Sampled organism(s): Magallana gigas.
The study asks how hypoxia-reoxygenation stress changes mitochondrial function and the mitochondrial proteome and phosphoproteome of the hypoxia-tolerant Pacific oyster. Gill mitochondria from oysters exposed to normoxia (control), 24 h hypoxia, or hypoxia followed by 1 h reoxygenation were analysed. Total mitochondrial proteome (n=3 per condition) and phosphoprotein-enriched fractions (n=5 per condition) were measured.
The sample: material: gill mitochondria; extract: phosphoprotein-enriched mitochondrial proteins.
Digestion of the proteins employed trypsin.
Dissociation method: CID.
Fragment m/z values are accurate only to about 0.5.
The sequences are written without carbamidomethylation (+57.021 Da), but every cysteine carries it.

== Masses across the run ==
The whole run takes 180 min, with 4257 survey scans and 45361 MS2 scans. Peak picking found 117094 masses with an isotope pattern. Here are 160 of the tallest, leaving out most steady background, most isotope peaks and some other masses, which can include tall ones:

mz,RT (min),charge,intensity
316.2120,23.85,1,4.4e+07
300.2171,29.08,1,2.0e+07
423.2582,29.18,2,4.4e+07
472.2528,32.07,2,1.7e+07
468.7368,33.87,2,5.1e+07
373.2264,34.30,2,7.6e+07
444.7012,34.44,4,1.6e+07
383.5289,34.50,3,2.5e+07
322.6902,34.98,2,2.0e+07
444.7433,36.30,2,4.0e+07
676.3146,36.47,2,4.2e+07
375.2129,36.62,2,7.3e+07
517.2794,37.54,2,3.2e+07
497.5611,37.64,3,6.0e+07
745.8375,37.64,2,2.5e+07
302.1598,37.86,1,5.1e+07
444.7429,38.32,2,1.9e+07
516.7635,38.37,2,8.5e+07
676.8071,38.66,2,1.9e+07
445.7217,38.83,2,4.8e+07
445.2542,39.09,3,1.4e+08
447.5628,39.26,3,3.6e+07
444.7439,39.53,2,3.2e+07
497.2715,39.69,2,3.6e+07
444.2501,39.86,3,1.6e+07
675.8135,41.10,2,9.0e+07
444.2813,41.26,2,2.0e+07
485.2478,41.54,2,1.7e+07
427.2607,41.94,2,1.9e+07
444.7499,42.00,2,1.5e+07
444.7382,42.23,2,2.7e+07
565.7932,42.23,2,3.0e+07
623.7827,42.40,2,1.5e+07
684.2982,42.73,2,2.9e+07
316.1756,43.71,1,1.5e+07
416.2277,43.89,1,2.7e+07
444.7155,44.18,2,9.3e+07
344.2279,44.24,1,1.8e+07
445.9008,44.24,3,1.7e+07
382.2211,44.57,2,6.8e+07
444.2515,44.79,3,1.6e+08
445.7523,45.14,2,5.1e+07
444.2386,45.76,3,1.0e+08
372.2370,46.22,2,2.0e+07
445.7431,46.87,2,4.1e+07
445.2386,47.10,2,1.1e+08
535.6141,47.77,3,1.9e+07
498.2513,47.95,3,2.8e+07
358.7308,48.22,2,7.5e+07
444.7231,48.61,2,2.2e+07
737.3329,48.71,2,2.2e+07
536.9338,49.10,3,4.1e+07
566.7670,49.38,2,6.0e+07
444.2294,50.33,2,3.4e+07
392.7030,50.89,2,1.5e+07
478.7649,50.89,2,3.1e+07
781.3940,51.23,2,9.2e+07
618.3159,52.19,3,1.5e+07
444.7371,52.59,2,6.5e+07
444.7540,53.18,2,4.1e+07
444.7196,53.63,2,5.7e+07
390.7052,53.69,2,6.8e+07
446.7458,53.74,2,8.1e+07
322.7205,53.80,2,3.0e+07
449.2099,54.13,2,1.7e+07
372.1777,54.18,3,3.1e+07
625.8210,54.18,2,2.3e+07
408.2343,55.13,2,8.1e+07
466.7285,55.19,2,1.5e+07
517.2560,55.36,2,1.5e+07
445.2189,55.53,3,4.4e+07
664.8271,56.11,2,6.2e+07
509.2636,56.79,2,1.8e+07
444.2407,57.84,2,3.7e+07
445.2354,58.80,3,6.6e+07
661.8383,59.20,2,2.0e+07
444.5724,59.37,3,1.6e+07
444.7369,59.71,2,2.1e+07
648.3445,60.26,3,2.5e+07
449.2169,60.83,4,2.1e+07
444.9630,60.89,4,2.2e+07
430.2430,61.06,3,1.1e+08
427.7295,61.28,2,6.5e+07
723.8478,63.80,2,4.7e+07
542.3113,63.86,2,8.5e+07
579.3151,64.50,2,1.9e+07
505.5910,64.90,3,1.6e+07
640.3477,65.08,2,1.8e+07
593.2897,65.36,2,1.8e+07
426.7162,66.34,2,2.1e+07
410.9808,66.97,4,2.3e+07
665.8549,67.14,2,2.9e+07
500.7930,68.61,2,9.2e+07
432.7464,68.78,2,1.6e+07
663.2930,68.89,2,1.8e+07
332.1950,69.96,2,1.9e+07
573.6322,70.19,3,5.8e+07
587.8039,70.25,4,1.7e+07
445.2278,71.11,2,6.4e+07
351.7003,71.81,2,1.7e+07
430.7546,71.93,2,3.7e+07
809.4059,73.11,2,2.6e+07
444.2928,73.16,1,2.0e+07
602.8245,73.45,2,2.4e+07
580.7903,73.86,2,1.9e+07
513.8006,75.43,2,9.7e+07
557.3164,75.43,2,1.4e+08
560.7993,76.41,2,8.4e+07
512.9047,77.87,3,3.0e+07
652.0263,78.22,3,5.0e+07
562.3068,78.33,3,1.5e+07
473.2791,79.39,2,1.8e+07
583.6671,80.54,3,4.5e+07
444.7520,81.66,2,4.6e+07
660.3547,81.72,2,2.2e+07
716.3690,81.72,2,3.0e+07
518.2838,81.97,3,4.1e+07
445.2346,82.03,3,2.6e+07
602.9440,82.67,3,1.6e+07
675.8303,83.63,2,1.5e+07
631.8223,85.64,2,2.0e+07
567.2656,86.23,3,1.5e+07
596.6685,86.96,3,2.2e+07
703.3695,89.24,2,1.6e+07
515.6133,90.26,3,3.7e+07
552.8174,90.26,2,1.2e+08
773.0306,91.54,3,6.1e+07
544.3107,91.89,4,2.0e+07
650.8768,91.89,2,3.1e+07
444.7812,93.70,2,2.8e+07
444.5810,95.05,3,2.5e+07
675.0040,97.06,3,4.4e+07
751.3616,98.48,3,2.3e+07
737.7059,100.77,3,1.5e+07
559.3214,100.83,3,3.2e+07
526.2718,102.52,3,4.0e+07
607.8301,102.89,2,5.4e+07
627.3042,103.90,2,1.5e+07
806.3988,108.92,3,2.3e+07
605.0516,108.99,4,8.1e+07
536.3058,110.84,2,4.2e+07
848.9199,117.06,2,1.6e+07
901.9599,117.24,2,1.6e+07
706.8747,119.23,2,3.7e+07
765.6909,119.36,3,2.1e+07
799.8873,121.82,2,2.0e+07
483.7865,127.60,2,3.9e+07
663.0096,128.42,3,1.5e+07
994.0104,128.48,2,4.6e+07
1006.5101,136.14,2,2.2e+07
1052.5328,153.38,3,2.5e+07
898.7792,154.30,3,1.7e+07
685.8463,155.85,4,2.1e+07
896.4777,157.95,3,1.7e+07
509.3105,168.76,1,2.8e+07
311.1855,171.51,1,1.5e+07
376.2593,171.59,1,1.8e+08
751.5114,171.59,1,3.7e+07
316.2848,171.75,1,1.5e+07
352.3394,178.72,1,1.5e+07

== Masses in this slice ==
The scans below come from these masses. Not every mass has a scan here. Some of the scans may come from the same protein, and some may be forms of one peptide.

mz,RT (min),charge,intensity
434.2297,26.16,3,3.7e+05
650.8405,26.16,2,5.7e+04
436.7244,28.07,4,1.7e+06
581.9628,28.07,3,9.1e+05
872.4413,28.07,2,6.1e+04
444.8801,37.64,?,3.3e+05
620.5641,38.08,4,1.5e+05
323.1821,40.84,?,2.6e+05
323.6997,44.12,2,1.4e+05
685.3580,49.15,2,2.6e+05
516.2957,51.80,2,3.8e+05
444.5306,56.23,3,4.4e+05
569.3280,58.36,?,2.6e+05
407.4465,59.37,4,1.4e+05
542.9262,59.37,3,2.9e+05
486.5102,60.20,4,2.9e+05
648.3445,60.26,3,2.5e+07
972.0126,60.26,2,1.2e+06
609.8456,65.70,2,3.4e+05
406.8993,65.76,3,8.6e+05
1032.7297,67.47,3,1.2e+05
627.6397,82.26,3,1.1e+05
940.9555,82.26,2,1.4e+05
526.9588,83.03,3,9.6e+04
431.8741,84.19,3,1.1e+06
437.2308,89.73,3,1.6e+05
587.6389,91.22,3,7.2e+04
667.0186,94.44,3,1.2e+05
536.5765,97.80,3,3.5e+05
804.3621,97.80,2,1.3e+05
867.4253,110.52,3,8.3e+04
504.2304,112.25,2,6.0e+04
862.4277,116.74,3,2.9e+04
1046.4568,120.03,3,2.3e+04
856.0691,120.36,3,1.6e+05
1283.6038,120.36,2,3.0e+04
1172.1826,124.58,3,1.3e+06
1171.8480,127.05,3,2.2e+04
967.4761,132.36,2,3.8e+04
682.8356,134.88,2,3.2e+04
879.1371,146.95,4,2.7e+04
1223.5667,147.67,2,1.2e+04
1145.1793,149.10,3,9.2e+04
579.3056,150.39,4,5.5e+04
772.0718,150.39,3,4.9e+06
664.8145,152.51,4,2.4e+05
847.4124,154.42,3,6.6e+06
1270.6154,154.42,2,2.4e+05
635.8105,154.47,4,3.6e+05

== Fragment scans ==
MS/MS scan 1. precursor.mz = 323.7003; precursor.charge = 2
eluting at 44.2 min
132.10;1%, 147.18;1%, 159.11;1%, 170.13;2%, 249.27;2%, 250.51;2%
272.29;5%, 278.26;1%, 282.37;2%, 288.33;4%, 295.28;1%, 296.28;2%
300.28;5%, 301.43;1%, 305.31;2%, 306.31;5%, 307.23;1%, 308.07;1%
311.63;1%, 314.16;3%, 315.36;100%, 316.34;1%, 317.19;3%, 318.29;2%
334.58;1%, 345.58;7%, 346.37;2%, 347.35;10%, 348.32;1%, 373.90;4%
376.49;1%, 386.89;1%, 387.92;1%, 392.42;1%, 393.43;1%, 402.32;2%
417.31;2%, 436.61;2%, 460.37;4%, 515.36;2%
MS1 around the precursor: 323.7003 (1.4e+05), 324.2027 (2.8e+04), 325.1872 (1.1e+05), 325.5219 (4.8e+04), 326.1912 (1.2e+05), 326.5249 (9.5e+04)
Peptide call: no peptide assigned

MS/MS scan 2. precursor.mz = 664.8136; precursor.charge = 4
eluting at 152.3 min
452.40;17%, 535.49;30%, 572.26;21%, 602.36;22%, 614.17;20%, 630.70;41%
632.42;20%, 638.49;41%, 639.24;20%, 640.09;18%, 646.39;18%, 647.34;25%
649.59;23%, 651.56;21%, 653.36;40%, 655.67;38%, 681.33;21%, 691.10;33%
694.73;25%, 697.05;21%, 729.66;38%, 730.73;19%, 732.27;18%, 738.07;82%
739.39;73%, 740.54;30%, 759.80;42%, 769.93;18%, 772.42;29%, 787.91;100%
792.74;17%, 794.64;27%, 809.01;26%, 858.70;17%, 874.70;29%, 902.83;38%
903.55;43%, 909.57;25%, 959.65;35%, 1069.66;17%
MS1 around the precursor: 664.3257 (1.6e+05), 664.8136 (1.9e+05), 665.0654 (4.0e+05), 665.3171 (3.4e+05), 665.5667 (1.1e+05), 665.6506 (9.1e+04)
Peptide call: ADQEIGMYSHDNIICGITSVAFSK
Probability: 90%
Fragment ions: y4 at 452.40, y10^2+ at 535.49, b6 at 614.17, y6 at 638.49, b12^2+ at 681.33, b13^2+ at 738.07, y7 at 739.39, y7 isotope at 740.54, b14^2+ at 794.64, b15^2+ at 874.70, b16^2+ at 902.83, y9 at 909.57, b17^2+ at 959.65, y10 at 1069.66

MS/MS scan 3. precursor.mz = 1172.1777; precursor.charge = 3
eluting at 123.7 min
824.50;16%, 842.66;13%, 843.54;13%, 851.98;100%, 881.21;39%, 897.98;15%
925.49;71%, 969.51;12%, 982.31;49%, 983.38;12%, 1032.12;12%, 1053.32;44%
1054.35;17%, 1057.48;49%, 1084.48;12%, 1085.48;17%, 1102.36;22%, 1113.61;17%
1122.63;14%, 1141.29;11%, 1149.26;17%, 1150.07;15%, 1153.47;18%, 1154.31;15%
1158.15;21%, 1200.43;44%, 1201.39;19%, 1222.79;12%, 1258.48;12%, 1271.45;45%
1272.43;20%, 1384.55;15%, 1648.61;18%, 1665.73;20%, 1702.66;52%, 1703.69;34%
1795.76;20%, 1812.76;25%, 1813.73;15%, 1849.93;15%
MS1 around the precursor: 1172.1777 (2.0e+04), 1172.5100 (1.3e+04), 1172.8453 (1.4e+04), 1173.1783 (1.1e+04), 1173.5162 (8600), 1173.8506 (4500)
Peptide call: QTFSGHESDIN(deam)AITYFPNGYAFATGSDDATCR
Probability: 60%
Competing matches: Q(deam)TFSGHESDINAITYFPNGYAFATGSDDATCR (confidence 20%)
Fragment ions (first sequence): y16^2+ at 851.98, y8 at 881.21, b16-H2O^2+ at 897.98, y17^2+ at 925.49, y9 at 982.31, y9 isotope at 983.38, b19-H2O^2+ at 1032.12, y10 at 1053.32, y10 isotope at 1054.35, y19^2+ at 1057.48, b10-H2O at 1084.48, b10-NH3 at 1085.48, b10 at 1102.36, b20-H2O^2+ at 1113.61, b20^2+ at 1122.63, b21^2+ at 1158.15, y11 at 1200.43, y11 isotope at 1201.39, b23-NH3^2+ or b23-H2O^2+ at 1258.48, y12 at 1271.45, y12 isotope at 1272.43, b13-NH3 at 1384.55, b15-NH3 at 1648.61, b15 at 1665.73, y16 at 1702.66, y16 isotope at 1703.69, b16-NH3 at 1795.76, b16 at 1812.76, b16 isotope at 1813.73

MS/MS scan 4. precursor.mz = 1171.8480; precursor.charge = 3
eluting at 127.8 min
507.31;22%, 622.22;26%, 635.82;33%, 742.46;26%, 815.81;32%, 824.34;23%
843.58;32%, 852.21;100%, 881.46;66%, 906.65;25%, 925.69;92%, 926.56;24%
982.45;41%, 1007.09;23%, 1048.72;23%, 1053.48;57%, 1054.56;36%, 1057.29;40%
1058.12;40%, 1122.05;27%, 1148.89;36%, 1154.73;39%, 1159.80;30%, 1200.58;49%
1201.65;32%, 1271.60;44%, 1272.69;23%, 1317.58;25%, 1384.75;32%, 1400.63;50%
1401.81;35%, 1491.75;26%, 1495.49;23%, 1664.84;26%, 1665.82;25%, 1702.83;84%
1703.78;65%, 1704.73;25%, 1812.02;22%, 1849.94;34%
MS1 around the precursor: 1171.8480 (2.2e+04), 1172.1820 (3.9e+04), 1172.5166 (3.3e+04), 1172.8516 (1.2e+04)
Peptide call: QTFSGHESDINAITYFPNGYAFATGSDDATCR
Probability: 90%
Fragment ions: y4 at 507.31, y5 at 622.22, b14-H2O^2+ at 742.46, y7 at 824.34, y16^2+ at 852.21, y8 at 881.46, b16^2+ at 906.65, y17^2+ at 925.69, y9 at 982.45, y18^2+ at 1007.09, y19-H2O^2+ at 1048.72, y10 at 1053.48, y10 isotope at 1054.56, y19^2+ at 1057.29, b20^2+ at 1122.05, y11 at 1200.58, y11 isotope at 1201.65, y12 at 1271.60, y12 isotope at 1272.69, b24^2+ at 1317.58, b13 at 1400.63, b13 isotope at 1401.81, y14 at 1491.75, b28-H2O^2+ at 1495.49, b15 at 1664.84, b15 isotope at 1665.82, y16 at 1702.83, y16 isotope at 1703.78, b16 at 1812.02, y17 at 1849.94

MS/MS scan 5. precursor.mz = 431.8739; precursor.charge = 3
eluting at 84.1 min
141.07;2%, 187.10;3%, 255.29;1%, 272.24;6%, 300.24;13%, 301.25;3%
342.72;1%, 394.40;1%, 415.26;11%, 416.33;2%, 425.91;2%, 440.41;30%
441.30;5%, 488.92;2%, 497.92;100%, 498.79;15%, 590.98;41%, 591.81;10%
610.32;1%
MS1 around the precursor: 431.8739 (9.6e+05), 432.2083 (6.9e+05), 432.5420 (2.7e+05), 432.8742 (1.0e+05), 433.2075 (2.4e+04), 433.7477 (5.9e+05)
Peptide call: LWDIRDGMCK
Probability: 90%
Fragment ions: a2 at 272.24, b2 at 300.24, b3 at 415.26, b3 isotope at 416.33, y7^2+ at 440.41, y8-H2O^2+ at 488.92, y8^2+ at 497.92, y9^2+ at 590.98, y5 at 610.32

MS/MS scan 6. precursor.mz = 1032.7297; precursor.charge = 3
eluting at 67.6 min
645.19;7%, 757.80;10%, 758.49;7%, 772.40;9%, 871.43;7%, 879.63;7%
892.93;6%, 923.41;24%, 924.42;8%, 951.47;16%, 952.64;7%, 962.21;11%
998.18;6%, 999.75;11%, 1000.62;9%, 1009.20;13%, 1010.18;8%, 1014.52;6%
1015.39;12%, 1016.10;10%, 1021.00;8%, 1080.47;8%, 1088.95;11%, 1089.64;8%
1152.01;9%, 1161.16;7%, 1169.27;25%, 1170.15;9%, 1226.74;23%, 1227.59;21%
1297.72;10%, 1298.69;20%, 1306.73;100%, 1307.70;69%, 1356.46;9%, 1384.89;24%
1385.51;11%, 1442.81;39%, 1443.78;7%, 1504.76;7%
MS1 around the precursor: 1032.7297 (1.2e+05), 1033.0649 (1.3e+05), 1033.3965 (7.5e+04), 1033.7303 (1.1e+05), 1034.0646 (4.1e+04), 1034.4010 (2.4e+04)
Peptide call: VNDGVCDCCDGSDEYEGKIECVNNCK
Probability: 90%
Fragment ions: b6 at 645.19, y14^2+ at 879.63, y7 at 923.41, y7 isotope at 924.42, y16^2+ at 951.47, y25^3+ or y17-H2O^2+ at 999.75, y17^2+ at 1009.20, y18^2+ at 1088.95, b20^2+ at 1152.01, y19^2+ at 1169.27, y20^2+ at 1226.74, y21^2+ at 1306.73, y22^2+ at 1356.46, y23^2+ at 1384.89

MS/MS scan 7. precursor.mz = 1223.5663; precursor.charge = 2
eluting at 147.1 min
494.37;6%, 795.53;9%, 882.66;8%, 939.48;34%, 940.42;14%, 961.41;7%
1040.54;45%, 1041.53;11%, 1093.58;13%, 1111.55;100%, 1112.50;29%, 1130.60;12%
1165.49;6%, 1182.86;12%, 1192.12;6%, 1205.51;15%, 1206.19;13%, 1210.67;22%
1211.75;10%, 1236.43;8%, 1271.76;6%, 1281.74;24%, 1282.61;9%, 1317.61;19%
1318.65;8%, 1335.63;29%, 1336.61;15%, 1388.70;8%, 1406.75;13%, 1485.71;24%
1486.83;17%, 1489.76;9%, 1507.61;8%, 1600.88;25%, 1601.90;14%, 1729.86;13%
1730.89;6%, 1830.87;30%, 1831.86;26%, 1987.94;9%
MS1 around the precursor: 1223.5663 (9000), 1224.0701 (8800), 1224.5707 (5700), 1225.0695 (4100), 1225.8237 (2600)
Peptide call: VSCLGVTEDGM(ox)AVATGSWDSFLK
Probability: 99%
Fragment ions: y4 at 494.37, y6 at 795.53, y7 at 882.66, y8 at 939.48, y8 isotope at 940.42, b9 at 961.41, y9 at 1040.54, y9 isotope at 1041.53, y10-H2O at 1093.58, y10 at 1111.55, y10 isotope at 1112.50, y21^2+ at 1130.60, b11 at 1165.49, y11 at 1210.67, y11 isotope at 1211.75, b12 at 1236.43, y12 at 1281.74, y12 isotope at 1282.61, b13-H2O at 1317.61, b13-H2O isotope at 1318.65, b13 at 1335.63, b13 isotope at 1336.61, b14-H2O at 1388.70, b14 at 1406.75, y14 at 1485.71, y14 isotope at 1486.83, b15-H2O at 1489.76, b15 at 1507.61, y15 at 1600.88, y15 isotope at 1601.90, y16 at 1729.86, y16 isotope at 1730.89, y17 at 1830.87, y17 isotope at 1831.86

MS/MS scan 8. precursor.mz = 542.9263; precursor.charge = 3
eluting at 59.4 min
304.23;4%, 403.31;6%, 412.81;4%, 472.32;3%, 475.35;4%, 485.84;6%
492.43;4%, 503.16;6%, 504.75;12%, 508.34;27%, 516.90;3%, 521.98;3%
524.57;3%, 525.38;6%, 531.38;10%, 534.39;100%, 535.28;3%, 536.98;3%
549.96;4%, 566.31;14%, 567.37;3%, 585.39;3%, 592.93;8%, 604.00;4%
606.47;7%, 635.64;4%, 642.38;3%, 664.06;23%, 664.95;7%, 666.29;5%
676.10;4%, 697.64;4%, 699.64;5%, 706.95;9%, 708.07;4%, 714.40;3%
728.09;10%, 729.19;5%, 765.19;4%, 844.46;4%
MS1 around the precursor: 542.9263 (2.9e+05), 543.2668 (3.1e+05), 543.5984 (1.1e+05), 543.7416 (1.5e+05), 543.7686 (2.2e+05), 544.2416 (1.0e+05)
Peptide call: N(deam)GGADIDRIEICHR
Probability: 90%
Fragment ions: y3 at 472.32, y7^2+ at 492.43, y13^3+ at 504.75, y8^2+ at 549.96, y4 at 585.39, y9^2+ at 606.47, y10^2+ at 664.06, y5 at 714.40, y12^2+ at 728.09

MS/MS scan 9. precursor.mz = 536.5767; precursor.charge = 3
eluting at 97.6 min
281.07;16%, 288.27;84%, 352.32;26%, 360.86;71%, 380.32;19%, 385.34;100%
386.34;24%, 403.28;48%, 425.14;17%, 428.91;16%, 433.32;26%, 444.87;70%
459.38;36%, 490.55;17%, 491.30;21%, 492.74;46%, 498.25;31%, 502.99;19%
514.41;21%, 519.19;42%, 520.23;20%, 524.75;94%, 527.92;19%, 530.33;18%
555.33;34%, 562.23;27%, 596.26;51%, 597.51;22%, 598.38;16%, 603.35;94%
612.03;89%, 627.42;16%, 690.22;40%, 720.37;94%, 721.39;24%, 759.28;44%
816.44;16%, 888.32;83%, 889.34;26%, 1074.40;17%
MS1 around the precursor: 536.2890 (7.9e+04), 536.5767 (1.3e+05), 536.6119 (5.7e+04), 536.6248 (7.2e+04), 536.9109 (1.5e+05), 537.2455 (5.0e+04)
Peptide call: HLSEEYEWMDLR
Probability: 99%
Fragment ions: y2 at 288.27, y5^2+ at 360.86, b6^2+ at 380.32, y3 at 403.28, y6^2+ at 425.14, b7^2+ at 444.87, y8-H2O^2+ at 562.23, b5 at 596.26, b9^2+ at 603.35, y5 at 720.37, y5 isotope at 721.39, b6 at 759.28, b7 at 888.32, b7 isotope at 889.34, b8 at 1074.40

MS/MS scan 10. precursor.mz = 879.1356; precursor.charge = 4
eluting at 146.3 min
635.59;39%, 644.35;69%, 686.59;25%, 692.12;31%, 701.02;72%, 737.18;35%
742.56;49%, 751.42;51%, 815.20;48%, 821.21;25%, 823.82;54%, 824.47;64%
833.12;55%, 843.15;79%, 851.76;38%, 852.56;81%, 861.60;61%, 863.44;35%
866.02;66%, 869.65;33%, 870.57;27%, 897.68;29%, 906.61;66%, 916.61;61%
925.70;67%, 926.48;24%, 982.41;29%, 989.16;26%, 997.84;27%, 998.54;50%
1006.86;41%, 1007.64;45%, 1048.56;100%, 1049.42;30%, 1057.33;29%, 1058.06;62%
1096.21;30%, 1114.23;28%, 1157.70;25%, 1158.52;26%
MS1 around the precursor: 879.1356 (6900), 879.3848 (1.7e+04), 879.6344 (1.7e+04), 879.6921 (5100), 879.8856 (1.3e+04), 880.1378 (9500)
Same neutral mass as scan 4, in a different charge state, but 18 min later. The peaks in common include that scan's b16^2+, y7, y9, y16^2+, y17^2+, y18^2+ and y19^2+.
Peptide call: QTFSGHESDINAITYFPNGYAFATGSDDATCR
Probability: 90%
Fragment ions: b12^2+ at 644.35, b13^2+ at 701.02, y6 at 737.18, b14^2+ at 751.42, y7 at 824.47, y16^2+ at 851.76, b16^2+ at 906.61, y17^2+ at 925.70, y9 at 982.41, b9 at 989.16, y18-H2O^2+ at 997.84, y18^2+ at 1006.86, y19^2+ at 1057.33, y20^2+ at 1114.23, b21^2+ at 1157.70

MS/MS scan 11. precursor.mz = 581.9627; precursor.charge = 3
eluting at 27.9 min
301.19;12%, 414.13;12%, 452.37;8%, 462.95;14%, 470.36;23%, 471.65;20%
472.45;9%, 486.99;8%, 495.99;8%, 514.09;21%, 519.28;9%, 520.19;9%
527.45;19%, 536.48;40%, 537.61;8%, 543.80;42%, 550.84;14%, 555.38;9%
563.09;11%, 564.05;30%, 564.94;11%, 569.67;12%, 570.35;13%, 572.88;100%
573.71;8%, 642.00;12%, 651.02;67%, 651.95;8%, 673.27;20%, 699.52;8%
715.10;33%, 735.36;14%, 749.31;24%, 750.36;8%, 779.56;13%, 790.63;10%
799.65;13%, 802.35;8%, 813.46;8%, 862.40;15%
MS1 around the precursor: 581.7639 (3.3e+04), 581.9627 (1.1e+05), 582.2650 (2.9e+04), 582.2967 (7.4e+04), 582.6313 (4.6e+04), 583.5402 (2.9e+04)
Peptide call: DAEKGGDEENTKPLLK
Probability: 99%
Fragment ions: y4-H2O at 452.37, y4 at 470.36, y14^3+ at 520.19, y9^2+ at 536.48, y15^3+ at 543.80, y12^2+ at 651.02, b7 at 673.27, y6 at 699.52, y13^2+ at 715.10, y14^2+ at 779.56, b15-H2O^2+ at 790.63, b15^2+ at 799.65, b8 at 802.35, y7 at 813.46

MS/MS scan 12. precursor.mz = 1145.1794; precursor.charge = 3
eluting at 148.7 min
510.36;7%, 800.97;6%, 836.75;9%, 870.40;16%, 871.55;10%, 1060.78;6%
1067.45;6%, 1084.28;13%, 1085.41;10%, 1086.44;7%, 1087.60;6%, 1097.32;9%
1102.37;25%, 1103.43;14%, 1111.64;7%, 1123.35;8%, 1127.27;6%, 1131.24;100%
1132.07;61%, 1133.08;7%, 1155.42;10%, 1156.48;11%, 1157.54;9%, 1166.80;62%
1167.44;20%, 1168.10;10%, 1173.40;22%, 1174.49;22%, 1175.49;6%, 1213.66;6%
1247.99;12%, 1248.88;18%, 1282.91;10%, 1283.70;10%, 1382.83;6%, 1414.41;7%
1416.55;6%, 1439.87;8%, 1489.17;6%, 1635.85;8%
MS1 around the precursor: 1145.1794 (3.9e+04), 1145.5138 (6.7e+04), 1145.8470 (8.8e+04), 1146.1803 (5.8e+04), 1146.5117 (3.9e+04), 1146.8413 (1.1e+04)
Peptide call: SSWVM(ox)TCAYAPSGSYVACGGLDNICSIYSLK
Probability: 90%
Fragment ions: y4 at 510.36, y7 at 870.40, y7 isotope at 871.55, b9-H2O at 1084.28, b9-H2O isotope at 1085.41, y9 at 1097.32, b9 at 1102.37, b9 isotope at 1103.43, b21^2+ at 1111.64, y21^2+ at 1131.24, b10-H2O at 1155.42, y22^2+ at 1166.80, b10 at 1173.40, y23^2+ at 1247.99, b24^2+ at 1282.91, y24^2+ at 1283.70, y12 at 1382.83

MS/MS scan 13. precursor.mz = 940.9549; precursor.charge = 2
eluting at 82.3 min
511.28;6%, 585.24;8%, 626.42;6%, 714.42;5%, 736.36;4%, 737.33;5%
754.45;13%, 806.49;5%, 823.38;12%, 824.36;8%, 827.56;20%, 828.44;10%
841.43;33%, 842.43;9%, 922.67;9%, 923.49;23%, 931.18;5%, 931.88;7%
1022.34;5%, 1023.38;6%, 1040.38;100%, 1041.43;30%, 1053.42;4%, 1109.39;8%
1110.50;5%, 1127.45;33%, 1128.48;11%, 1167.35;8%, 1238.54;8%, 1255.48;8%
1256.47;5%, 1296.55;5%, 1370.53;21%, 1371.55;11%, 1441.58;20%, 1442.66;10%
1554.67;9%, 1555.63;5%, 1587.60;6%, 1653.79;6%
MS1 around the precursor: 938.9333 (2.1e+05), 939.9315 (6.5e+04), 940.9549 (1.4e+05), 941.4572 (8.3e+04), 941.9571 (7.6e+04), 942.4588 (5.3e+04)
Peptide call: VQVLADQSPN(deam)NEYQFK
Probability: 85%
Competing matches: VQVLADQSPNN(deam)EYQFK (confidence 10%)
Fragment ions (first sequence): b5 at 511.28, y4 at 585.24, b6 at 626.42, y5 at 714.42, b7-H2O at 736.36, b7-NH3 at 737.33, b7 at 754.45, b8-H2O at 823.38, y14^2+ at 827.56, b8 at 841.43, b8 isotope at 842.43, precursor-H2O^2+ at 931.88, y8-H2O at 1022.34, y8-NH3 at 1023.38, y8 at 1040.38, y8 isotope at 1041.43, b10 at 1053.42, y9-H2O at 1109.39, y9 at 1127.45, y9 isotope at 1128.48, y10-NH3 at 1238.54, y10 at 1255.48, y10 isotope at 1256.47, b12 at 1296.55, y11 at 1370.53, y11 isotope at 1371.55, y12 at 1441.58, y12 isotope at 1442.66, y13 at 1554.67, y13 isotope at 1555.63, b14 at 1587.60, y14 at 1653.79

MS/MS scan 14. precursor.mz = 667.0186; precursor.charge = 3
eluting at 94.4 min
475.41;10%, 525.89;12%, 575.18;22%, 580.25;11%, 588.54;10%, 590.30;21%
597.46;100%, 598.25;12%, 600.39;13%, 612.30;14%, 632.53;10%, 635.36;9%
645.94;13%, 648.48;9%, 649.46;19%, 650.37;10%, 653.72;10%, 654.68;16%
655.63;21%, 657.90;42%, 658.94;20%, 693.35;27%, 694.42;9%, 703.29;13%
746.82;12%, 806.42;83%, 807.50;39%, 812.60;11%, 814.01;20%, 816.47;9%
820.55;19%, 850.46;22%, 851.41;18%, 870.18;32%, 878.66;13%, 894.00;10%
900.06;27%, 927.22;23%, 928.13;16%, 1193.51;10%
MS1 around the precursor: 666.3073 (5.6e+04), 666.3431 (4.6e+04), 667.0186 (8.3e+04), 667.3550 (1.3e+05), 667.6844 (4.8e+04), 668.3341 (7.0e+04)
Peptide call: HGLSNALLPFVSQQM(ox)VNK
Probability: 99%
Fragment ions: y8^2+ at 475.41, b10^2+ at 525.89, b11^2+ at 575.18, b6 at 580.25, y10^2+ at 597.46, y5 at 635.36, y11^2+ at 653.72, b7 at 693.35, b7 isotope at 694.42, b14^2+ at 746.82, b8 at 806.42, b8 isotope at 807.50, b15^2+ at 820.55, y7 at 850.46, b16^2+ at 870.18, b17^2+ at 927.22, y10 at 1193.51

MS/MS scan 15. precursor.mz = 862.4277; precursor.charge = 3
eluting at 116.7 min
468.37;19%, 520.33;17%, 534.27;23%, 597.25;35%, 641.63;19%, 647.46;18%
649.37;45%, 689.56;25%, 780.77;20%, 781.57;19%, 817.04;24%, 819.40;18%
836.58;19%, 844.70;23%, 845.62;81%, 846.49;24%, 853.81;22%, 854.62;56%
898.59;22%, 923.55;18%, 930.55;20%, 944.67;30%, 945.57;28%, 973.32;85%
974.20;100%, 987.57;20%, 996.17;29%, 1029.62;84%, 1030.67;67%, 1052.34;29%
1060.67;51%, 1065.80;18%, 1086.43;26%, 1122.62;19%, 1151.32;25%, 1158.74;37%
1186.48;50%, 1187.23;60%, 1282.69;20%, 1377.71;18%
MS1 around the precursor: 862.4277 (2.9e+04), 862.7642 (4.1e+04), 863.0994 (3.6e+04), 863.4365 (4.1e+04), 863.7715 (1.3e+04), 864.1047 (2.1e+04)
Peptide call: TIAEIIGYCNHM(ox)AAEDPLLNPVK
Probability: 90%
Fragment ions: b6 at 641.63, y17^3+ at 649.37, b15^2+ at 845.62, y16^2+ at 944.67, y17^2+ at 973.32, y18^2+ at 1029.62, y19^2+ at 1086.43, y21^2+ at 1186.48

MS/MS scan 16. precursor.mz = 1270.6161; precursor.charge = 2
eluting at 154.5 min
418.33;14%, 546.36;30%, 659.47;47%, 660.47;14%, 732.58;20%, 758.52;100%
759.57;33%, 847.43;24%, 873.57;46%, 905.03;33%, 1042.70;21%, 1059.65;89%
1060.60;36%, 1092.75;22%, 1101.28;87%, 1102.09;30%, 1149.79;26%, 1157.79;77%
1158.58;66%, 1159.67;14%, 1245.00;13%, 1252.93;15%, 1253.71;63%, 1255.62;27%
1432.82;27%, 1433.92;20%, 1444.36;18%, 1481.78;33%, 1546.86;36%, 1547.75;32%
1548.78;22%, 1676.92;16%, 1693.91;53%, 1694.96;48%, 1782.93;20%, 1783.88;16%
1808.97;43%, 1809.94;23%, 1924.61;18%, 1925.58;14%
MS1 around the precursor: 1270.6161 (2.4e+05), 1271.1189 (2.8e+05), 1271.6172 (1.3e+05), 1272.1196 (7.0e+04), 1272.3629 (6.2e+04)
Peptide call: LLLGGYDDFNCNVWDVLKQDR
Probability: 99%
Fragment ions: y3 at 418.33, y4 at 546.36, y5 at 659.47, y5 isotope at 660.47, b7 at 732.58, y6 at 758.52, y6 isotope at 759.57, b8 at 847.43, y7 at 873.57, y14^2+ at 905.03, y8-NH3 at 1042.70, y8 at 1059.65, y8 isotope at 1060.60, y18^2+ at 1101.28, y19^2+ at 1157.79, y11 at 1432.82, y11 isotope at 1433.92, b13 at 1481.78, y12 at 1546.86, y12 isotope at 1547.75, y13-NH3 at 1676.92, y13 at 1693.91, y13 isotope at 1694.96, b15 at 1782.93, b15 isotope at 1783.88, y14 at 1808.97, y14 isotope at 1809.94

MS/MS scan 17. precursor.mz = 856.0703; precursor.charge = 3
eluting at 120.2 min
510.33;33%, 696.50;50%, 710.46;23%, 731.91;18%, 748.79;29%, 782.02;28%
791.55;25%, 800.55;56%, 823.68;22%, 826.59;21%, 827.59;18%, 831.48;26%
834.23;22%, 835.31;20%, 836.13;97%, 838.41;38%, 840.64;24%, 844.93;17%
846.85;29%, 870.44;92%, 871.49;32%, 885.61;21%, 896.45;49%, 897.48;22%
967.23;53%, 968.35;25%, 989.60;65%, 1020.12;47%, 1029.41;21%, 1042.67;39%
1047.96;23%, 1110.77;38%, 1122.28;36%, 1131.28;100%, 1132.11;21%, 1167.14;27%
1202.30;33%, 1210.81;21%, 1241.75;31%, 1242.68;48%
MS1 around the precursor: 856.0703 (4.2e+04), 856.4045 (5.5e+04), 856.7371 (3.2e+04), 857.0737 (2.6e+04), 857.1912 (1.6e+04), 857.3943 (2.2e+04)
Relative to scan 12, this peptide measures about 867.33 Da lighter. Recurring here: that scan's y4, y7 and y21^2+.
Peptide call: AYAPSGSYVACGGLDNICSIYSLK
Probability: 90%
Fragment ions: y4 at 510.33, y6 at 710.46, y14-H2O^2+ at 791.55, y14^2+ at 800.55, y15^2+ at 836.13, y7 at 870.44, y7 isotope at 871.49, y16^2+ at 885.61, b9 at 896.45, b9 isotope at 897.48, y17^2+ at 967.23, b20-H2O^2+ at 1020.12, b20^2+ at 1029.41, b21^2+ at 1110.77, y21^2+ at 1131.28, b23^2+ at 1210.81

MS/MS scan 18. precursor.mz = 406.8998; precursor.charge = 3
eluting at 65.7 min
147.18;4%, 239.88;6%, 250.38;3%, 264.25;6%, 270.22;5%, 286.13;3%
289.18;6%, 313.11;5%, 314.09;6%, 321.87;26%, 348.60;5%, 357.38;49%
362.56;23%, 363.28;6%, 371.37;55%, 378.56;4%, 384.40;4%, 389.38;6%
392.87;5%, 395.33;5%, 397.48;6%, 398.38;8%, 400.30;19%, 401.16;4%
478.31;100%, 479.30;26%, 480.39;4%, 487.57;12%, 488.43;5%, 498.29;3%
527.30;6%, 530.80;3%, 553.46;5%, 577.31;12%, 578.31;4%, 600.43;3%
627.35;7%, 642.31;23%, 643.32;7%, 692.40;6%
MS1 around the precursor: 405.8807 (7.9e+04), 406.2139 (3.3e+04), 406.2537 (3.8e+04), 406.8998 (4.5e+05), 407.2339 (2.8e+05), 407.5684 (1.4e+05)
Peptide call: LREQDVAFLK
Probability: 99%
Fragment ions: y1 at 147.18, b2 at 270.22, y5^2+ at 289.18, b5^2+ at 321.87, b6^2+ at 371.37, y4 at 478.31, y4 isotope at 479.30, b4 at 527.30, y9^2+ at 553.46, y5 at 577.31, y5 isotope at 578.31, b5 at 642.31, b5 isotope at 643.32, y6 at 692.40

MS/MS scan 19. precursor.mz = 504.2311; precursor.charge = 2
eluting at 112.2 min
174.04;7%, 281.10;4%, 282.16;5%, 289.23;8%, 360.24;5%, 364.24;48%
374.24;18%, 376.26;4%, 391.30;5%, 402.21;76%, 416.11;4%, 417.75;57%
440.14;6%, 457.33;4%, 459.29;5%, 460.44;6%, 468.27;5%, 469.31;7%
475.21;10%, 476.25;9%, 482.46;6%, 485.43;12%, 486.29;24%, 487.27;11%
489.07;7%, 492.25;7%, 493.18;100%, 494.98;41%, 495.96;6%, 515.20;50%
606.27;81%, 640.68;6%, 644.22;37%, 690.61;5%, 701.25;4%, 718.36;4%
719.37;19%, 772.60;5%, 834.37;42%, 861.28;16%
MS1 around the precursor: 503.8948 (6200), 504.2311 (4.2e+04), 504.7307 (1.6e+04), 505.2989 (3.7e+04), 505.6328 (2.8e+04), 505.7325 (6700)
Peptide call: (ac)-MDLIEGCK
Probability: 99%
Fragment ions: b1 at 174.04, y6^2+ at 360.24, y3 at 364.24, a3 at 374.24, b3 at 402.21, y7^2+ at 417.75, y4-H2O at 475.21, y4 at 493.18, precursor-H2O^2+ at 494.98, b4 at 515.20, y5 at 606.27, b5 at 644.22, y6 at 719.37, y7 at 834.37, b7 at 861.28

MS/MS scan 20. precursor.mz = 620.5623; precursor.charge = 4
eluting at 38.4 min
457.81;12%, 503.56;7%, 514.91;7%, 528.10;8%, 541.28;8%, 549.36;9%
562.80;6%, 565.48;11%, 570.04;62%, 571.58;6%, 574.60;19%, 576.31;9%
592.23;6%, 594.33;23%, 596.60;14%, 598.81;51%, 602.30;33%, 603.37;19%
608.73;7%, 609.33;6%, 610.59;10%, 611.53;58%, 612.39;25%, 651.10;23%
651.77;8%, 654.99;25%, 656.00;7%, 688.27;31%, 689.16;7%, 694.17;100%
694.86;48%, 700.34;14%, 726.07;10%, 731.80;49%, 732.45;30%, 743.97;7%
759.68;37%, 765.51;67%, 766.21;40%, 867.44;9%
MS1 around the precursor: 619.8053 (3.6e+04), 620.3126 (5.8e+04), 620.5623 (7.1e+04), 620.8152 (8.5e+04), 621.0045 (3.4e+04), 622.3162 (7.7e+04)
Peptide call: none found

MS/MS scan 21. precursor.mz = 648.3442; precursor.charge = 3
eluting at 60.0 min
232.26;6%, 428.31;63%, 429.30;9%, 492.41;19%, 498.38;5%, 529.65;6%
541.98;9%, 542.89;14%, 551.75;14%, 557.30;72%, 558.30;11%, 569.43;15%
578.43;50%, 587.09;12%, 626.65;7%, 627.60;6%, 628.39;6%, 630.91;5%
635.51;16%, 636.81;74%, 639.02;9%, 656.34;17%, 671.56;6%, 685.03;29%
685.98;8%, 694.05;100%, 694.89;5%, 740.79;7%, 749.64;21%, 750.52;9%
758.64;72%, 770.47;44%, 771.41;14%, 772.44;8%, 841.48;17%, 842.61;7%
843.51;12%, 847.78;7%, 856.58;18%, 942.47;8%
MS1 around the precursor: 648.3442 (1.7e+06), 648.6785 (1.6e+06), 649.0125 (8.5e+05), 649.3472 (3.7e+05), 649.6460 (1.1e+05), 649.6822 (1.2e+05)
Peptide call: KAAADTTLASATANVEPVGR
Probability: 99%
Fragment ions: y2 at 232.26, y4 at 428.31, b11-H2O^2+ at 492.41, y10-H2O^2+ at 498.38, y11-H2O^2+ at 541.98, b12-H2O^2+ at 542.89, b12^2+ at 551.75, y5 at 557.30, b13-H2O^2+ at 578.43, b14-H2O^2+ at 635.51, y6 at 656.34, b15-H2O^2+ or y14-NH3^2+ at 685.03, b15^2+ at 694.05, b16-H2O^2+ at 749.64, b16^2+ at 758.64, y7 at 770.47, y7 isotope at 771.41, y8 at 841.48, y8 isotope at 842.61, b9 at 843.51, b18^2+ at 856.58, y9 at 942.47

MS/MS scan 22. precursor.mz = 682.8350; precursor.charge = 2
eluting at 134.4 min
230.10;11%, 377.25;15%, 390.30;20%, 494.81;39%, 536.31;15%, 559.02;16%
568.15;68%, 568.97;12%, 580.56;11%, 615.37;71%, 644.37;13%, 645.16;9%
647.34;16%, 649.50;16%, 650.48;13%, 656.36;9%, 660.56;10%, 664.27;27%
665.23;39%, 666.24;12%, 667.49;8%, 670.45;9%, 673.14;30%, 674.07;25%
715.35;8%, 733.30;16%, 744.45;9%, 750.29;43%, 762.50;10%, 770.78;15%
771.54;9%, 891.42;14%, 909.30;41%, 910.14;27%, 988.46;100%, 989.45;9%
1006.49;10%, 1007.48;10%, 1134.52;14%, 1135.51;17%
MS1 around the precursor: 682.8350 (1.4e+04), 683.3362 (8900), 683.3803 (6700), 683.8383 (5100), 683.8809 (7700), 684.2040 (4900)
Peptide call: DNFPFEPPFVR
Probability: 99%
Fragment ions: b2 at 230.10, b3 at 377.25, y8^2+ at 494.81, y9^2+ at 568.15, y5 at 615.37, b6-NH3 at 733.30, y6 at 744.45, b6 at 750.29, y7 at 891.42, y8 at 988.46, y8 isotope at 989.45, y9 at 1135.51

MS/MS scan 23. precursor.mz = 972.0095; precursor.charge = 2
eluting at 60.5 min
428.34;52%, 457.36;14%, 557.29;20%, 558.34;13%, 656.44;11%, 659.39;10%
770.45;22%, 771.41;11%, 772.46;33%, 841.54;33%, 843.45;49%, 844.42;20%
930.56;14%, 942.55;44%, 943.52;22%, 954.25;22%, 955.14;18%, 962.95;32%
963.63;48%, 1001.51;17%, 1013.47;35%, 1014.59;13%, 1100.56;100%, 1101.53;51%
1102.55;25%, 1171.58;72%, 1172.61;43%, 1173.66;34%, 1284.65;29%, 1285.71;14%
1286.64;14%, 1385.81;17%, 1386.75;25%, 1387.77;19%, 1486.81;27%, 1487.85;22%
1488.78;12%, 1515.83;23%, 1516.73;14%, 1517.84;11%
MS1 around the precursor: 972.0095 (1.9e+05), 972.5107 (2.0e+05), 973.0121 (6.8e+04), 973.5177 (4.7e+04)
The same neutral mass as scan 21, in a different charge state. The peaks in common include that scan's b9, y4, y5, y6, y7, y8 and y9.
Peptide call: KAAADTTLASATANVEPVGR
Probability: 99%
Fragment ions: y4 at 428.34, b5 at 457.36, y5 at 557.29, b6 at 558.34, y6 at 656.44, b7 at 659.39, y7 at 770.45, y7 isotope at 771.41, b8 at 772.46, y8 at 841.54, b9 at 843.45, b9 isotope at 844.42, b10 at 930.56, y9 at 942.55, y9 isotope at 943.52, precursor-H2O^2+ at 962.95, b11 at 1001.51, y10 at 1013.47, y10 isotope at 1014.59, y11 at 1100.56, y11 isotope at 1101.53, y12 at 1171.58, y12 isotope at 1172.61, y13 at 1284.65, y13 isotope at 1285.71, y14 at 1385.81, b15 at 1386.75, b15 isotope at 1387.77, y15 at 1486.81, y15 isotope at 1487.85, b16 at 1515.83, b16 isotope at 1516.73

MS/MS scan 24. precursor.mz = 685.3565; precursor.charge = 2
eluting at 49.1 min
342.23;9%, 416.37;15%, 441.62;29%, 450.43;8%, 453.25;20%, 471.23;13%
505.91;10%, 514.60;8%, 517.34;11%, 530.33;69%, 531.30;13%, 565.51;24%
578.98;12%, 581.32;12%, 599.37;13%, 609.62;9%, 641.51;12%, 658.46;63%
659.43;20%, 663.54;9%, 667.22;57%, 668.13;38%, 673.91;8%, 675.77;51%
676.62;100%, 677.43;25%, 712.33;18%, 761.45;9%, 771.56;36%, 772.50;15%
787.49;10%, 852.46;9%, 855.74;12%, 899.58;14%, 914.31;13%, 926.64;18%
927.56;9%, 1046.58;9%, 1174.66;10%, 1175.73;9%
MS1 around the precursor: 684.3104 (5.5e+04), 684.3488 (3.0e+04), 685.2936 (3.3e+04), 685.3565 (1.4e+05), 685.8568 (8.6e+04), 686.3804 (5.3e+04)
Peptide call: (pyro)-QETEQLKNQIR
Probability: 99%
Fragment ions: b3 at 342.23, y3 at 416.37, y7^2+ at 450.43, b4-H2O at 453.25, b4 at 471.23, y4 at 530.33, y4 isotope at 531.30, y9^2+ at 565.51, b5-H2O at 581.32, b5 at 599.37, y5 at 658.46, y5 isotope at 659.43, precursor-H2O^2+ at 676.62, b6 at 712.33, y6 at 771.56, y6 isotope at 772.50, y7 at 899.58

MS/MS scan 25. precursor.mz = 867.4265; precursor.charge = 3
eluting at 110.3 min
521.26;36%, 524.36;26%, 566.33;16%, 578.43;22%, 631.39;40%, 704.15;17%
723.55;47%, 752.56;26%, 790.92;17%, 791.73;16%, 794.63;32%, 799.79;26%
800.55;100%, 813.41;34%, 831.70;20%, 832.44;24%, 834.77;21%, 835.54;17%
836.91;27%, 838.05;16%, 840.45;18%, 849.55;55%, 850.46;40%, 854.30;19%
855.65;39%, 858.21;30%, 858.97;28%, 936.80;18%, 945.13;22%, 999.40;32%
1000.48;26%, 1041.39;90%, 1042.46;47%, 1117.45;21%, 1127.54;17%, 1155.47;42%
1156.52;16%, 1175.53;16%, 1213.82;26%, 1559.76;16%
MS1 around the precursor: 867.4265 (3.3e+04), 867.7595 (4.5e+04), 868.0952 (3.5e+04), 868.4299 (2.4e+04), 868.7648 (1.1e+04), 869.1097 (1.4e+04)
Peptide call: ALPNQSTYELTNLNPNTYYEVR
Probability: 90%
Fragment ions: y8^2+ at 521.26, b5 at 524.36, y4 at 566.33, y9^2+ at 578.43, b13^2+ at 723.55, y15^2+ at 945.13, y8 at 1041.39, y8 isotope at 1042.46, b10 at 1117.45, y9 at 1155.47, y9 isotope at 1156.52, b21^2+ at 1213.82, b14 at 1559.76

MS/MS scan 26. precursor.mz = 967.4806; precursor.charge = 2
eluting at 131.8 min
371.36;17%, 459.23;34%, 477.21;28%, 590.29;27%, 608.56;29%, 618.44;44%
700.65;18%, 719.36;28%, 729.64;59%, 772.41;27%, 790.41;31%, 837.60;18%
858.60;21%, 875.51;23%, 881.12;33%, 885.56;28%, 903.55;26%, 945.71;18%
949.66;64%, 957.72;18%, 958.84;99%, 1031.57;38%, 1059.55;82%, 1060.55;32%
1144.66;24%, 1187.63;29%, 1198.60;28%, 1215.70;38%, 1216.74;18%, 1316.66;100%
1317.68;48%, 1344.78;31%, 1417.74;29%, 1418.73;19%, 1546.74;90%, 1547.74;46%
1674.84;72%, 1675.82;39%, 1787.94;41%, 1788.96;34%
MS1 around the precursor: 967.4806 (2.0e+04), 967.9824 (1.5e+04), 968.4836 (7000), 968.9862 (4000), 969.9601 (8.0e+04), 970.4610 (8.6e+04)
Peptide call: (ac)-MSSELEALRQETEQLK
Probability: 99%
Fragment ions: y3-NH3 at 371.36, b4-H2O at 459.23, b4 at 477.21, b5 at 590.29, y10^2+ at 608.56, y5 at 618.44, b6 at 719.36, y12^2+ at 729.64, b7-H2O at 772.41, b7 at 790.41, y14^2+ at 837.60, y7 at 875.51, y15^2+ at 881.12, b8-H2O or b15-H2O^2+ at 885.56, b8 at 903.55, precursor-H2O^2+ at 958.84, y8 at 1031.57, b9 at 1059.55, b9 isotope at 1060.55, y9 at 1144.66, b10 at 1187.63, y10 at 1215.70, y10 isotope at 1216.74, b11 at 1316.66, b11 isotope at 1317.68, y11 at 1344.78, b12 at 1417.74, b12 isotope at 1418.73, b13 at 1546.74, b13 isotope at 1547.74, b14 at 1674.84, b14 isotope at 1675.82, b15 at 1787.94, b15 isotope at 1788.96

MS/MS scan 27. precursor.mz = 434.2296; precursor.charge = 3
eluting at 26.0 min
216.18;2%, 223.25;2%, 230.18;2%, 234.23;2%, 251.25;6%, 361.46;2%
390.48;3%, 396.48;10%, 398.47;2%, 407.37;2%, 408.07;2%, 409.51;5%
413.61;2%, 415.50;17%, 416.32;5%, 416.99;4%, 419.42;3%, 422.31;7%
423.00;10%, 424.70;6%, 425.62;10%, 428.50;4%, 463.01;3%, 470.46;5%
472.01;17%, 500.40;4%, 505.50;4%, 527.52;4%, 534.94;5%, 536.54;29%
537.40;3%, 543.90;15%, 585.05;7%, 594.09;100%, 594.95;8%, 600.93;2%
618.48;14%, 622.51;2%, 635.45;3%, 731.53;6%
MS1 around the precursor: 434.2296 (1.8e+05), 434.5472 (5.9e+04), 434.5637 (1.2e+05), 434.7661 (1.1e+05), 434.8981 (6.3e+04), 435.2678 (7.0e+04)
Relative to scan 11, the neutral mass is about 443.20 Da lighter. Shared peaks include scan 11's y4 and y9^2+. Moved by the same mass, divided by the ion's charge: that scan's b7 to 230.18 (b3 here), y15^3+ to 396.48 (y10^3+ here).
Peptide call: GGDEENTKPLLK
Probability: 99%
Fragment ions: b3 at 230.18, y10^3+ at 396.48, y11^3+ at 415.50, y4 at 470.46, y8^2+ at 472.01, y9^2+ at 536.54, y10^2+ at 594.09, y11^2+ at 622.51

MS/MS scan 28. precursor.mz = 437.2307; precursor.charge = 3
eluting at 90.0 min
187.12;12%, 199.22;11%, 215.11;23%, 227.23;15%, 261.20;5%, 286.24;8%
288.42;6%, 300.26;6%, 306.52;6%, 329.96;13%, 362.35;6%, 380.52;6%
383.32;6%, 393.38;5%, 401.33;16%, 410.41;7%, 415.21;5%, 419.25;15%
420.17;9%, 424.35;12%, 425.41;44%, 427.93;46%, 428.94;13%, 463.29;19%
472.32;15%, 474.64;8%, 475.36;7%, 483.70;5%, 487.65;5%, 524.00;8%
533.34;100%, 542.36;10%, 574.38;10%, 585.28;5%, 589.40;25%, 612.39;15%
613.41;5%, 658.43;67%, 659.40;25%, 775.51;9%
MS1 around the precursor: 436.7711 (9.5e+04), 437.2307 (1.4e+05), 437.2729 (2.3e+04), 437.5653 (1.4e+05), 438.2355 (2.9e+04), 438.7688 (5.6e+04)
Peptide call: LIVWDGYTTNK
Probability: 90%
Fragment ions: a2 at 199.22, b2 at 227.23, y2 at 261.20, y3 at 362.35, b7-H2O^2+ at 415.21, b7^2+ at 424.35, y4 at 463.29, b8^2+ at 474.64, y8-H2O^2+ at 483.70, y9-H2O^2+ at 533.34, y9^2+ at 542.36

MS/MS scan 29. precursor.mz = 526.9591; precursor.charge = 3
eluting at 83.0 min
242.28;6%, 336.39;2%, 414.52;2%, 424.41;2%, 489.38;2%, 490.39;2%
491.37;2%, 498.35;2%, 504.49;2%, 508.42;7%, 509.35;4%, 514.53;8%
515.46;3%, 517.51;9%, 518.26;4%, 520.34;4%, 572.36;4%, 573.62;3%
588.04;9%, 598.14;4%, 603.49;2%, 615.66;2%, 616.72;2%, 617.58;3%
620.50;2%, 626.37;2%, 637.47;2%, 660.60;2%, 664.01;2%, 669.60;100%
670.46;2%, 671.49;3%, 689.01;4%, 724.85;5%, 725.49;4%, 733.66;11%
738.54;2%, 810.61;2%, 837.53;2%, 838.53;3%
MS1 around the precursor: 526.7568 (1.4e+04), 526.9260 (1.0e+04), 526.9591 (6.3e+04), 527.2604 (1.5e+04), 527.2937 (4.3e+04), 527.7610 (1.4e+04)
Peptide call: IQYFTVGVVN(deam)GRPK
Probability: 90%
Fragment ions: b2 at 242.28, y6^2+ at 336.39, y10^2+ at 514.53, y5 at 572.36, y11^2+ at 588.04, y12^2+ at 669.60, y6 at 671.49, y13^2+ at 733.66

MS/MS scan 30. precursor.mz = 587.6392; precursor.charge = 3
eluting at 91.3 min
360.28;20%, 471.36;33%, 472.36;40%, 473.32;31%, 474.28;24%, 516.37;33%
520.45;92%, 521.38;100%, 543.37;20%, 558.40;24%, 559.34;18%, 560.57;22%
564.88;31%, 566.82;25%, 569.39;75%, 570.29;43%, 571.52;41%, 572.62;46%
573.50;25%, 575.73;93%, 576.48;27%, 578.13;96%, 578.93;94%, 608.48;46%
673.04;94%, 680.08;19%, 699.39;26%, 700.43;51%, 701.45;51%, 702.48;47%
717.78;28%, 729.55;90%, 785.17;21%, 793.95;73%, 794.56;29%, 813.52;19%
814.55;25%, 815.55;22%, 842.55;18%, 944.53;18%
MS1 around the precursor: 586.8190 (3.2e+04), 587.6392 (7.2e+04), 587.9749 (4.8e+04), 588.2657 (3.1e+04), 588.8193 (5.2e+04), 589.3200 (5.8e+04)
Peptide call: SSELEALRQETEQLK
Probability: 90%
Fragment ions: y8^2+ at 516.37, b10^2+ or y9^2+ at 572.62, y10^2+ at 608.48, y11^2+ at 673.04, y12^2+ at 729.55, y13^2+ at 793.95

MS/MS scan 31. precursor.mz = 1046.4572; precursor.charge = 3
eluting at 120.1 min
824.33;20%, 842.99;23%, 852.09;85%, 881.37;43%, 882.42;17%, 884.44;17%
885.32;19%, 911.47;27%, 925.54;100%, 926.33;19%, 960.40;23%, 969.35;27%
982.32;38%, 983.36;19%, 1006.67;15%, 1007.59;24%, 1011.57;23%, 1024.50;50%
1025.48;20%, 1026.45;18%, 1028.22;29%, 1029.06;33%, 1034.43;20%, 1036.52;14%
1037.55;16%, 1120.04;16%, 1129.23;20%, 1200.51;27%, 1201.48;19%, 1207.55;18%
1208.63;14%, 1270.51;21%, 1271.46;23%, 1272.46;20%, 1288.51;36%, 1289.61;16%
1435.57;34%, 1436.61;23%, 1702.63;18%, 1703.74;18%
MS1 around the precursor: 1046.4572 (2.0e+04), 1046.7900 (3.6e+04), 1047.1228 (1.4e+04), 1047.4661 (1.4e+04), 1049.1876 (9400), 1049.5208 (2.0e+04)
Relative to scan 10, this peptide measures about 376.16 Da lighter. The peaks in common include that scan's y7, y9, y16^2+ and y17^2+. Moved by the same mass, divided by the ion's charge: that scan's b21^2+ to 969.35 (b18^2+ here).
Peptide call: SGHESDINAITYFPNGYAFATGSDDATCR
Probability: 90%
Fragment ions: y7 at 824.33, y16^2+ at 852.09, y8 at 881.37, y8 isotope at 882.42, b9 at 911.47, y17^2+ at 925.54, b18-H2O^2+ at 960.40, b18^2+ at 969.35, y9 at 982.32, y9 isotope at 983.36, b10 at 1024.50, b10 isotope at 1025.48, b21-H2O^2+ at 1120.04, b21^2+ at 1129.23, y11 at 1200.51, y11 isotope at 1201.48, b12-H2O at 1270.51, y12 at 1271.46, y12 isotope at 1272.46, b12 at 1288.51, b12 isotope at 1289.61, b13 at 1435.57, b13 isotope at 1436.61, y16 at 1702.63

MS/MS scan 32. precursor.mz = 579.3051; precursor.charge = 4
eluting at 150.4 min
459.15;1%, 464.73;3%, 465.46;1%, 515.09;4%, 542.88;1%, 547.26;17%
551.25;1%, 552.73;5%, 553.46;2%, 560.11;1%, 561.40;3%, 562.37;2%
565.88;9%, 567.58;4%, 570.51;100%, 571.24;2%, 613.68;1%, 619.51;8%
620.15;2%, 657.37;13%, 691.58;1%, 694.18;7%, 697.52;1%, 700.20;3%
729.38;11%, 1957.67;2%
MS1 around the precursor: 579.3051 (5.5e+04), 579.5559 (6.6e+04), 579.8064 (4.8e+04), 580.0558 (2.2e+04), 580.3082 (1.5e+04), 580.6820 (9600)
Peptide call: (ac)-SSELEALRQETEQLKNQIR
Probability: 90%
Fragment ions: b4 at 459.15, b8^2+ at 464.73, y13^3+ at 552.73, y14-H2O^3+ at 570.51, b5-NH3 at 571.24, y15^3+ at 619.51, y16^3+ at 657.37, y17^3+ at 700.20, y18^3+ at 729.38

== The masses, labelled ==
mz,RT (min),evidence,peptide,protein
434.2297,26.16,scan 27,GGDEENTKPLLK,Neural cell adhesion molecule 1 (A0A8W8L5W6)
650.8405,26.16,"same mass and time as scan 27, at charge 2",GGDEENTKPLLK,Neural cell adhesion molecule 1 (A0A8W8L5W6)
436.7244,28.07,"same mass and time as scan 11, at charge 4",DAEKGGDEENTKPLLK,Neural cell adhesion molecule 1 (A0A8W8L5W6)
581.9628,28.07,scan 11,DAEKGGDEENTKPLLK,Neural cell adhesion molecule 1 (A0A8W8L5W6)
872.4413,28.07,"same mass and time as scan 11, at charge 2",DAEKGGDEENTKPLLK,Neural cell adhesion molecule 1 (A0A8W8L5W6)
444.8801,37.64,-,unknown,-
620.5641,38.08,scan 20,unknown,-
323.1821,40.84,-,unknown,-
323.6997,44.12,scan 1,unknown,-
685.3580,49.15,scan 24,(pyro)-QETEQLKNQIR,Guanine nucleotide-binding protein subunit beta (K1PWZ3)
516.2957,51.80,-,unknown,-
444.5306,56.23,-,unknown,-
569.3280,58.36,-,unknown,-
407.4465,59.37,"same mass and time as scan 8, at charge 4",N(deam)GGADIDRIEICHR,Neural cell adhesion molecule 1 (A0A8W8L5W6)
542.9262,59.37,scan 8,N(deam)GGADIDRIEICHR,Neural cell adhesion molecule 1 (A0A8W8L5W6)
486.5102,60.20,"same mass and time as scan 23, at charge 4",KAAADTTLASATANVEPVGR,Guanine nucleotide-binding protein subunit beta (K1PWZ3)
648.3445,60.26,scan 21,KAAADTTLASATANVEPVGR,Guanine nucleotide-binding protein subunit beta (K1PWZ3)
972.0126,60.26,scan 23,KAAADTTLASATANVEPVGR,Guanine nucleotide-binding protein subunit beta (K1PWZ3)
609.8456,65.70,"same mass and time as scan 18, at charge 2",LREQDVAFLK,"28S ribosomal protein S9, mitochondrial (A0A8W8JAP3)"
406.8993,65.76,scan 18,LREQDVAFLK,"28S ribosomal protein S9, mitochondrial (A0A8W8JAP3)"
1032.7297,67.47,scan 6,VNDGVCDCCDGSDEYEGKIECVNNCK,Glucosidase 2 subunit beta (A0A8W8L0L3)
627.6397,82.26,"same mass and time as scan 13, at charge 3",VQVLADQSPN(deam)NEYQFK (site uncertain),Neural cell adhesion molecule 1 (A0A8W8L5W6)
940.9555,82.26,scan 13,VQVLADQSPN(deam)NEYQFK (site uncertain),Neural cell adhesion molecule 1 (A0A8W8L5W6)
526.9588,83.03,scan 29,IQYFTVGVVN(deam)GRPK,Neural cell adhesion molecule 1 (A0A8W8L5W6)
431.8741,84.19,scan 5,LWDIRDGMCK,Guanine nucleotide-binding protein subunit beta (K1PWZ3)
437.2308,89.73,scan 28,LIVWDGYTTNK,Guanine nucleotide-binding protein subunit beta (K1PWZ3)
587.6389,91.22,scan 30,SSELEALRQETEQLK,Guanine nucleotide-binding protein subunit beta (K1PWZ3)
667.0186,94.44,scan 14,HGLSNALLPFVSQQM(ox)VNK,"28S ribosomal protein S9, mitochondrial (A0A8W8JAP3)"
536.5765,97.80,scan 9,HLSEEYEWMDLR,"28S ribosomal protein S9, mitochondrial (A0A8W8JAP3)"
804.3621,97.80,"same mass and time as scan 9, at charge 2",HLSEEYEWMDLR,"28S ribosomal protein S9, mitochondrial (A0A8W8JAP3)"
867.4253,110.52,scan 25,ALPNQSTYELTNLNPNTYYEVR,Neural cell adhesion molecule 1 (A0A8W8L5W6)
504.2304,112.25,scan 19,(ac)-MDLIEGCK,DUF1772 domain-containing protein (A0A8W8HSE0)
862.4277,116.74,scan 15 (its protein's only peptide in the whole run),TIAEIIGYCNHM(ox)AAEDPLLNPVK,G protein gamma domain-containing protein (A0A8W8K6A2) (rests on one peptide)
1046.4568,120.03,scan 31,SGHESDINAITYFPNGYAFATGSDDATCR,Guanine nucleotide-binding protein subunit beta (K1PWZ3)
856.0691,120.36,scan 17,AYAPSGSYVACGGLDNICSIYSLK,Guanine nucleotide-binding protein subunit beta (K1PWZ3)
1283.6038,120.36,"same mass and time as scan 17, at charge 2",AYAPSGSYVACGGLDNICSIYSLK,Guanine nucleotide-binding protein subunit beta (K1PWZ3)
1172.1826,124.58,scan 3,QTFSGHESDIN(deam)AITYFPNGYAFATGSDDATCR (uncertain),"Guanine nucleotide-binding protein subunit beta (K1PWZ3), if the peptide is right"
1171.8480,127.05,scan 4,QTFSGHESDINAITYFPNGYAFATGSDDATCR,Guanine nucleotide-binding protein subunit beta (K1PWZ3)
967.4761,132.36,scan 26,(ac)-MSSELEALRQETEQLK,Guanine nucleotide-binding protein subunit beta (K1PWZ3)
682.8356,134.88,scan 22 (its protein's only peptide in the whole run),DNFPFEPPFVR,Ubiquitin-conjugating enzyme E2 Q2 (K1R8K3) (rests on one peptide)
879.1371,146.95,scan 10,QTFSGHESDINAITYFPNGYAFATGSDDATCR,Guanine nucleotide-binding protein subunit beta (K1PWZ3)
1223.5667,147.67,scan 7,VSCLGVTEDGM(ox)AVATGSWDSFLK,Guanine nucleotide-binding protein subunit beta (K1PWZ3)
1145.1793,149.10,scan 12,SSWVM(ox)TCAYAPSGSYVACGGLDNICSIYSLK,Guanine nucleotide-binding protein subunit beta (K1PWZ3)
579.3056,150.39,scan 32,(ac)-SSELEALRQETEQLKNQIR,Guanine nucleotide-binding protein subunit beta (K1PWZ3)
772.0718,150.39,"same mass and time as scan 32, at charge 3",(ac)-SSELEALRQETEQLKNQIR,Guanine nucleotide-binding protein subunit beta (K1PWZ3)
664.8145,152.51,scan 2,ADQEIGMYSHDNIICGITSVAFSK,Guanine nucleotide-binding protein subunit beta (K1PWZ3)
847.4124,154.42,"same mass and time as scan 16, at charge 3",LLLGGYDDFNCNVWDVLKQDR,Guanine nucleotide-binding protein subunit beta (K1PWZ3)
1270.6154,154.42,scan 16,LLLGGYDDFNCNVWDVLKQDR,Guanine nucleotide-binding protein subunit beta (K1PWZ3)
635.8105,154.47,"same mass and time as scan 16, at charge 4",LLLGGYDDFNCNVWDVLKQDR,Guanine nucleotide-binding protein subunit beta (K1PWZ3)

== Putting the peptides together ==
- Scans 2, 4, 5, 7, 10, 12, 16, 17, 21, 23, 24, 26, 28, 30, 31 and 32: 14 peptides of Guanine nucleotide-binding protein subunit beta (CGI_10019080, K1PWZ3, Magallana gigas). These scans cover residues 1-20, 24-43, 80-90, 98-128, 211-252, 258-281, 285-305 and 316-338 of its 341 residues. Scan 3 may belong here too.
- Scans 8, 11, 13, 25, 27 and 29: 6 peptides of Neural cell adhesion molecule 1 (A0A8W8L5W6, Magallana gigas). These scans cover residues 563-576, 646-659, 661-676, 687-708 and 819-834 of its 909 residues.
- Scans 9, 14 and 18: 3 peptides of 28S ribosomal protein S9, mitochondrial (A0A8W8JAP3, Magallana gigas). These scans cover residues 195-206, 240-249 and 355-372 of its 405 residues.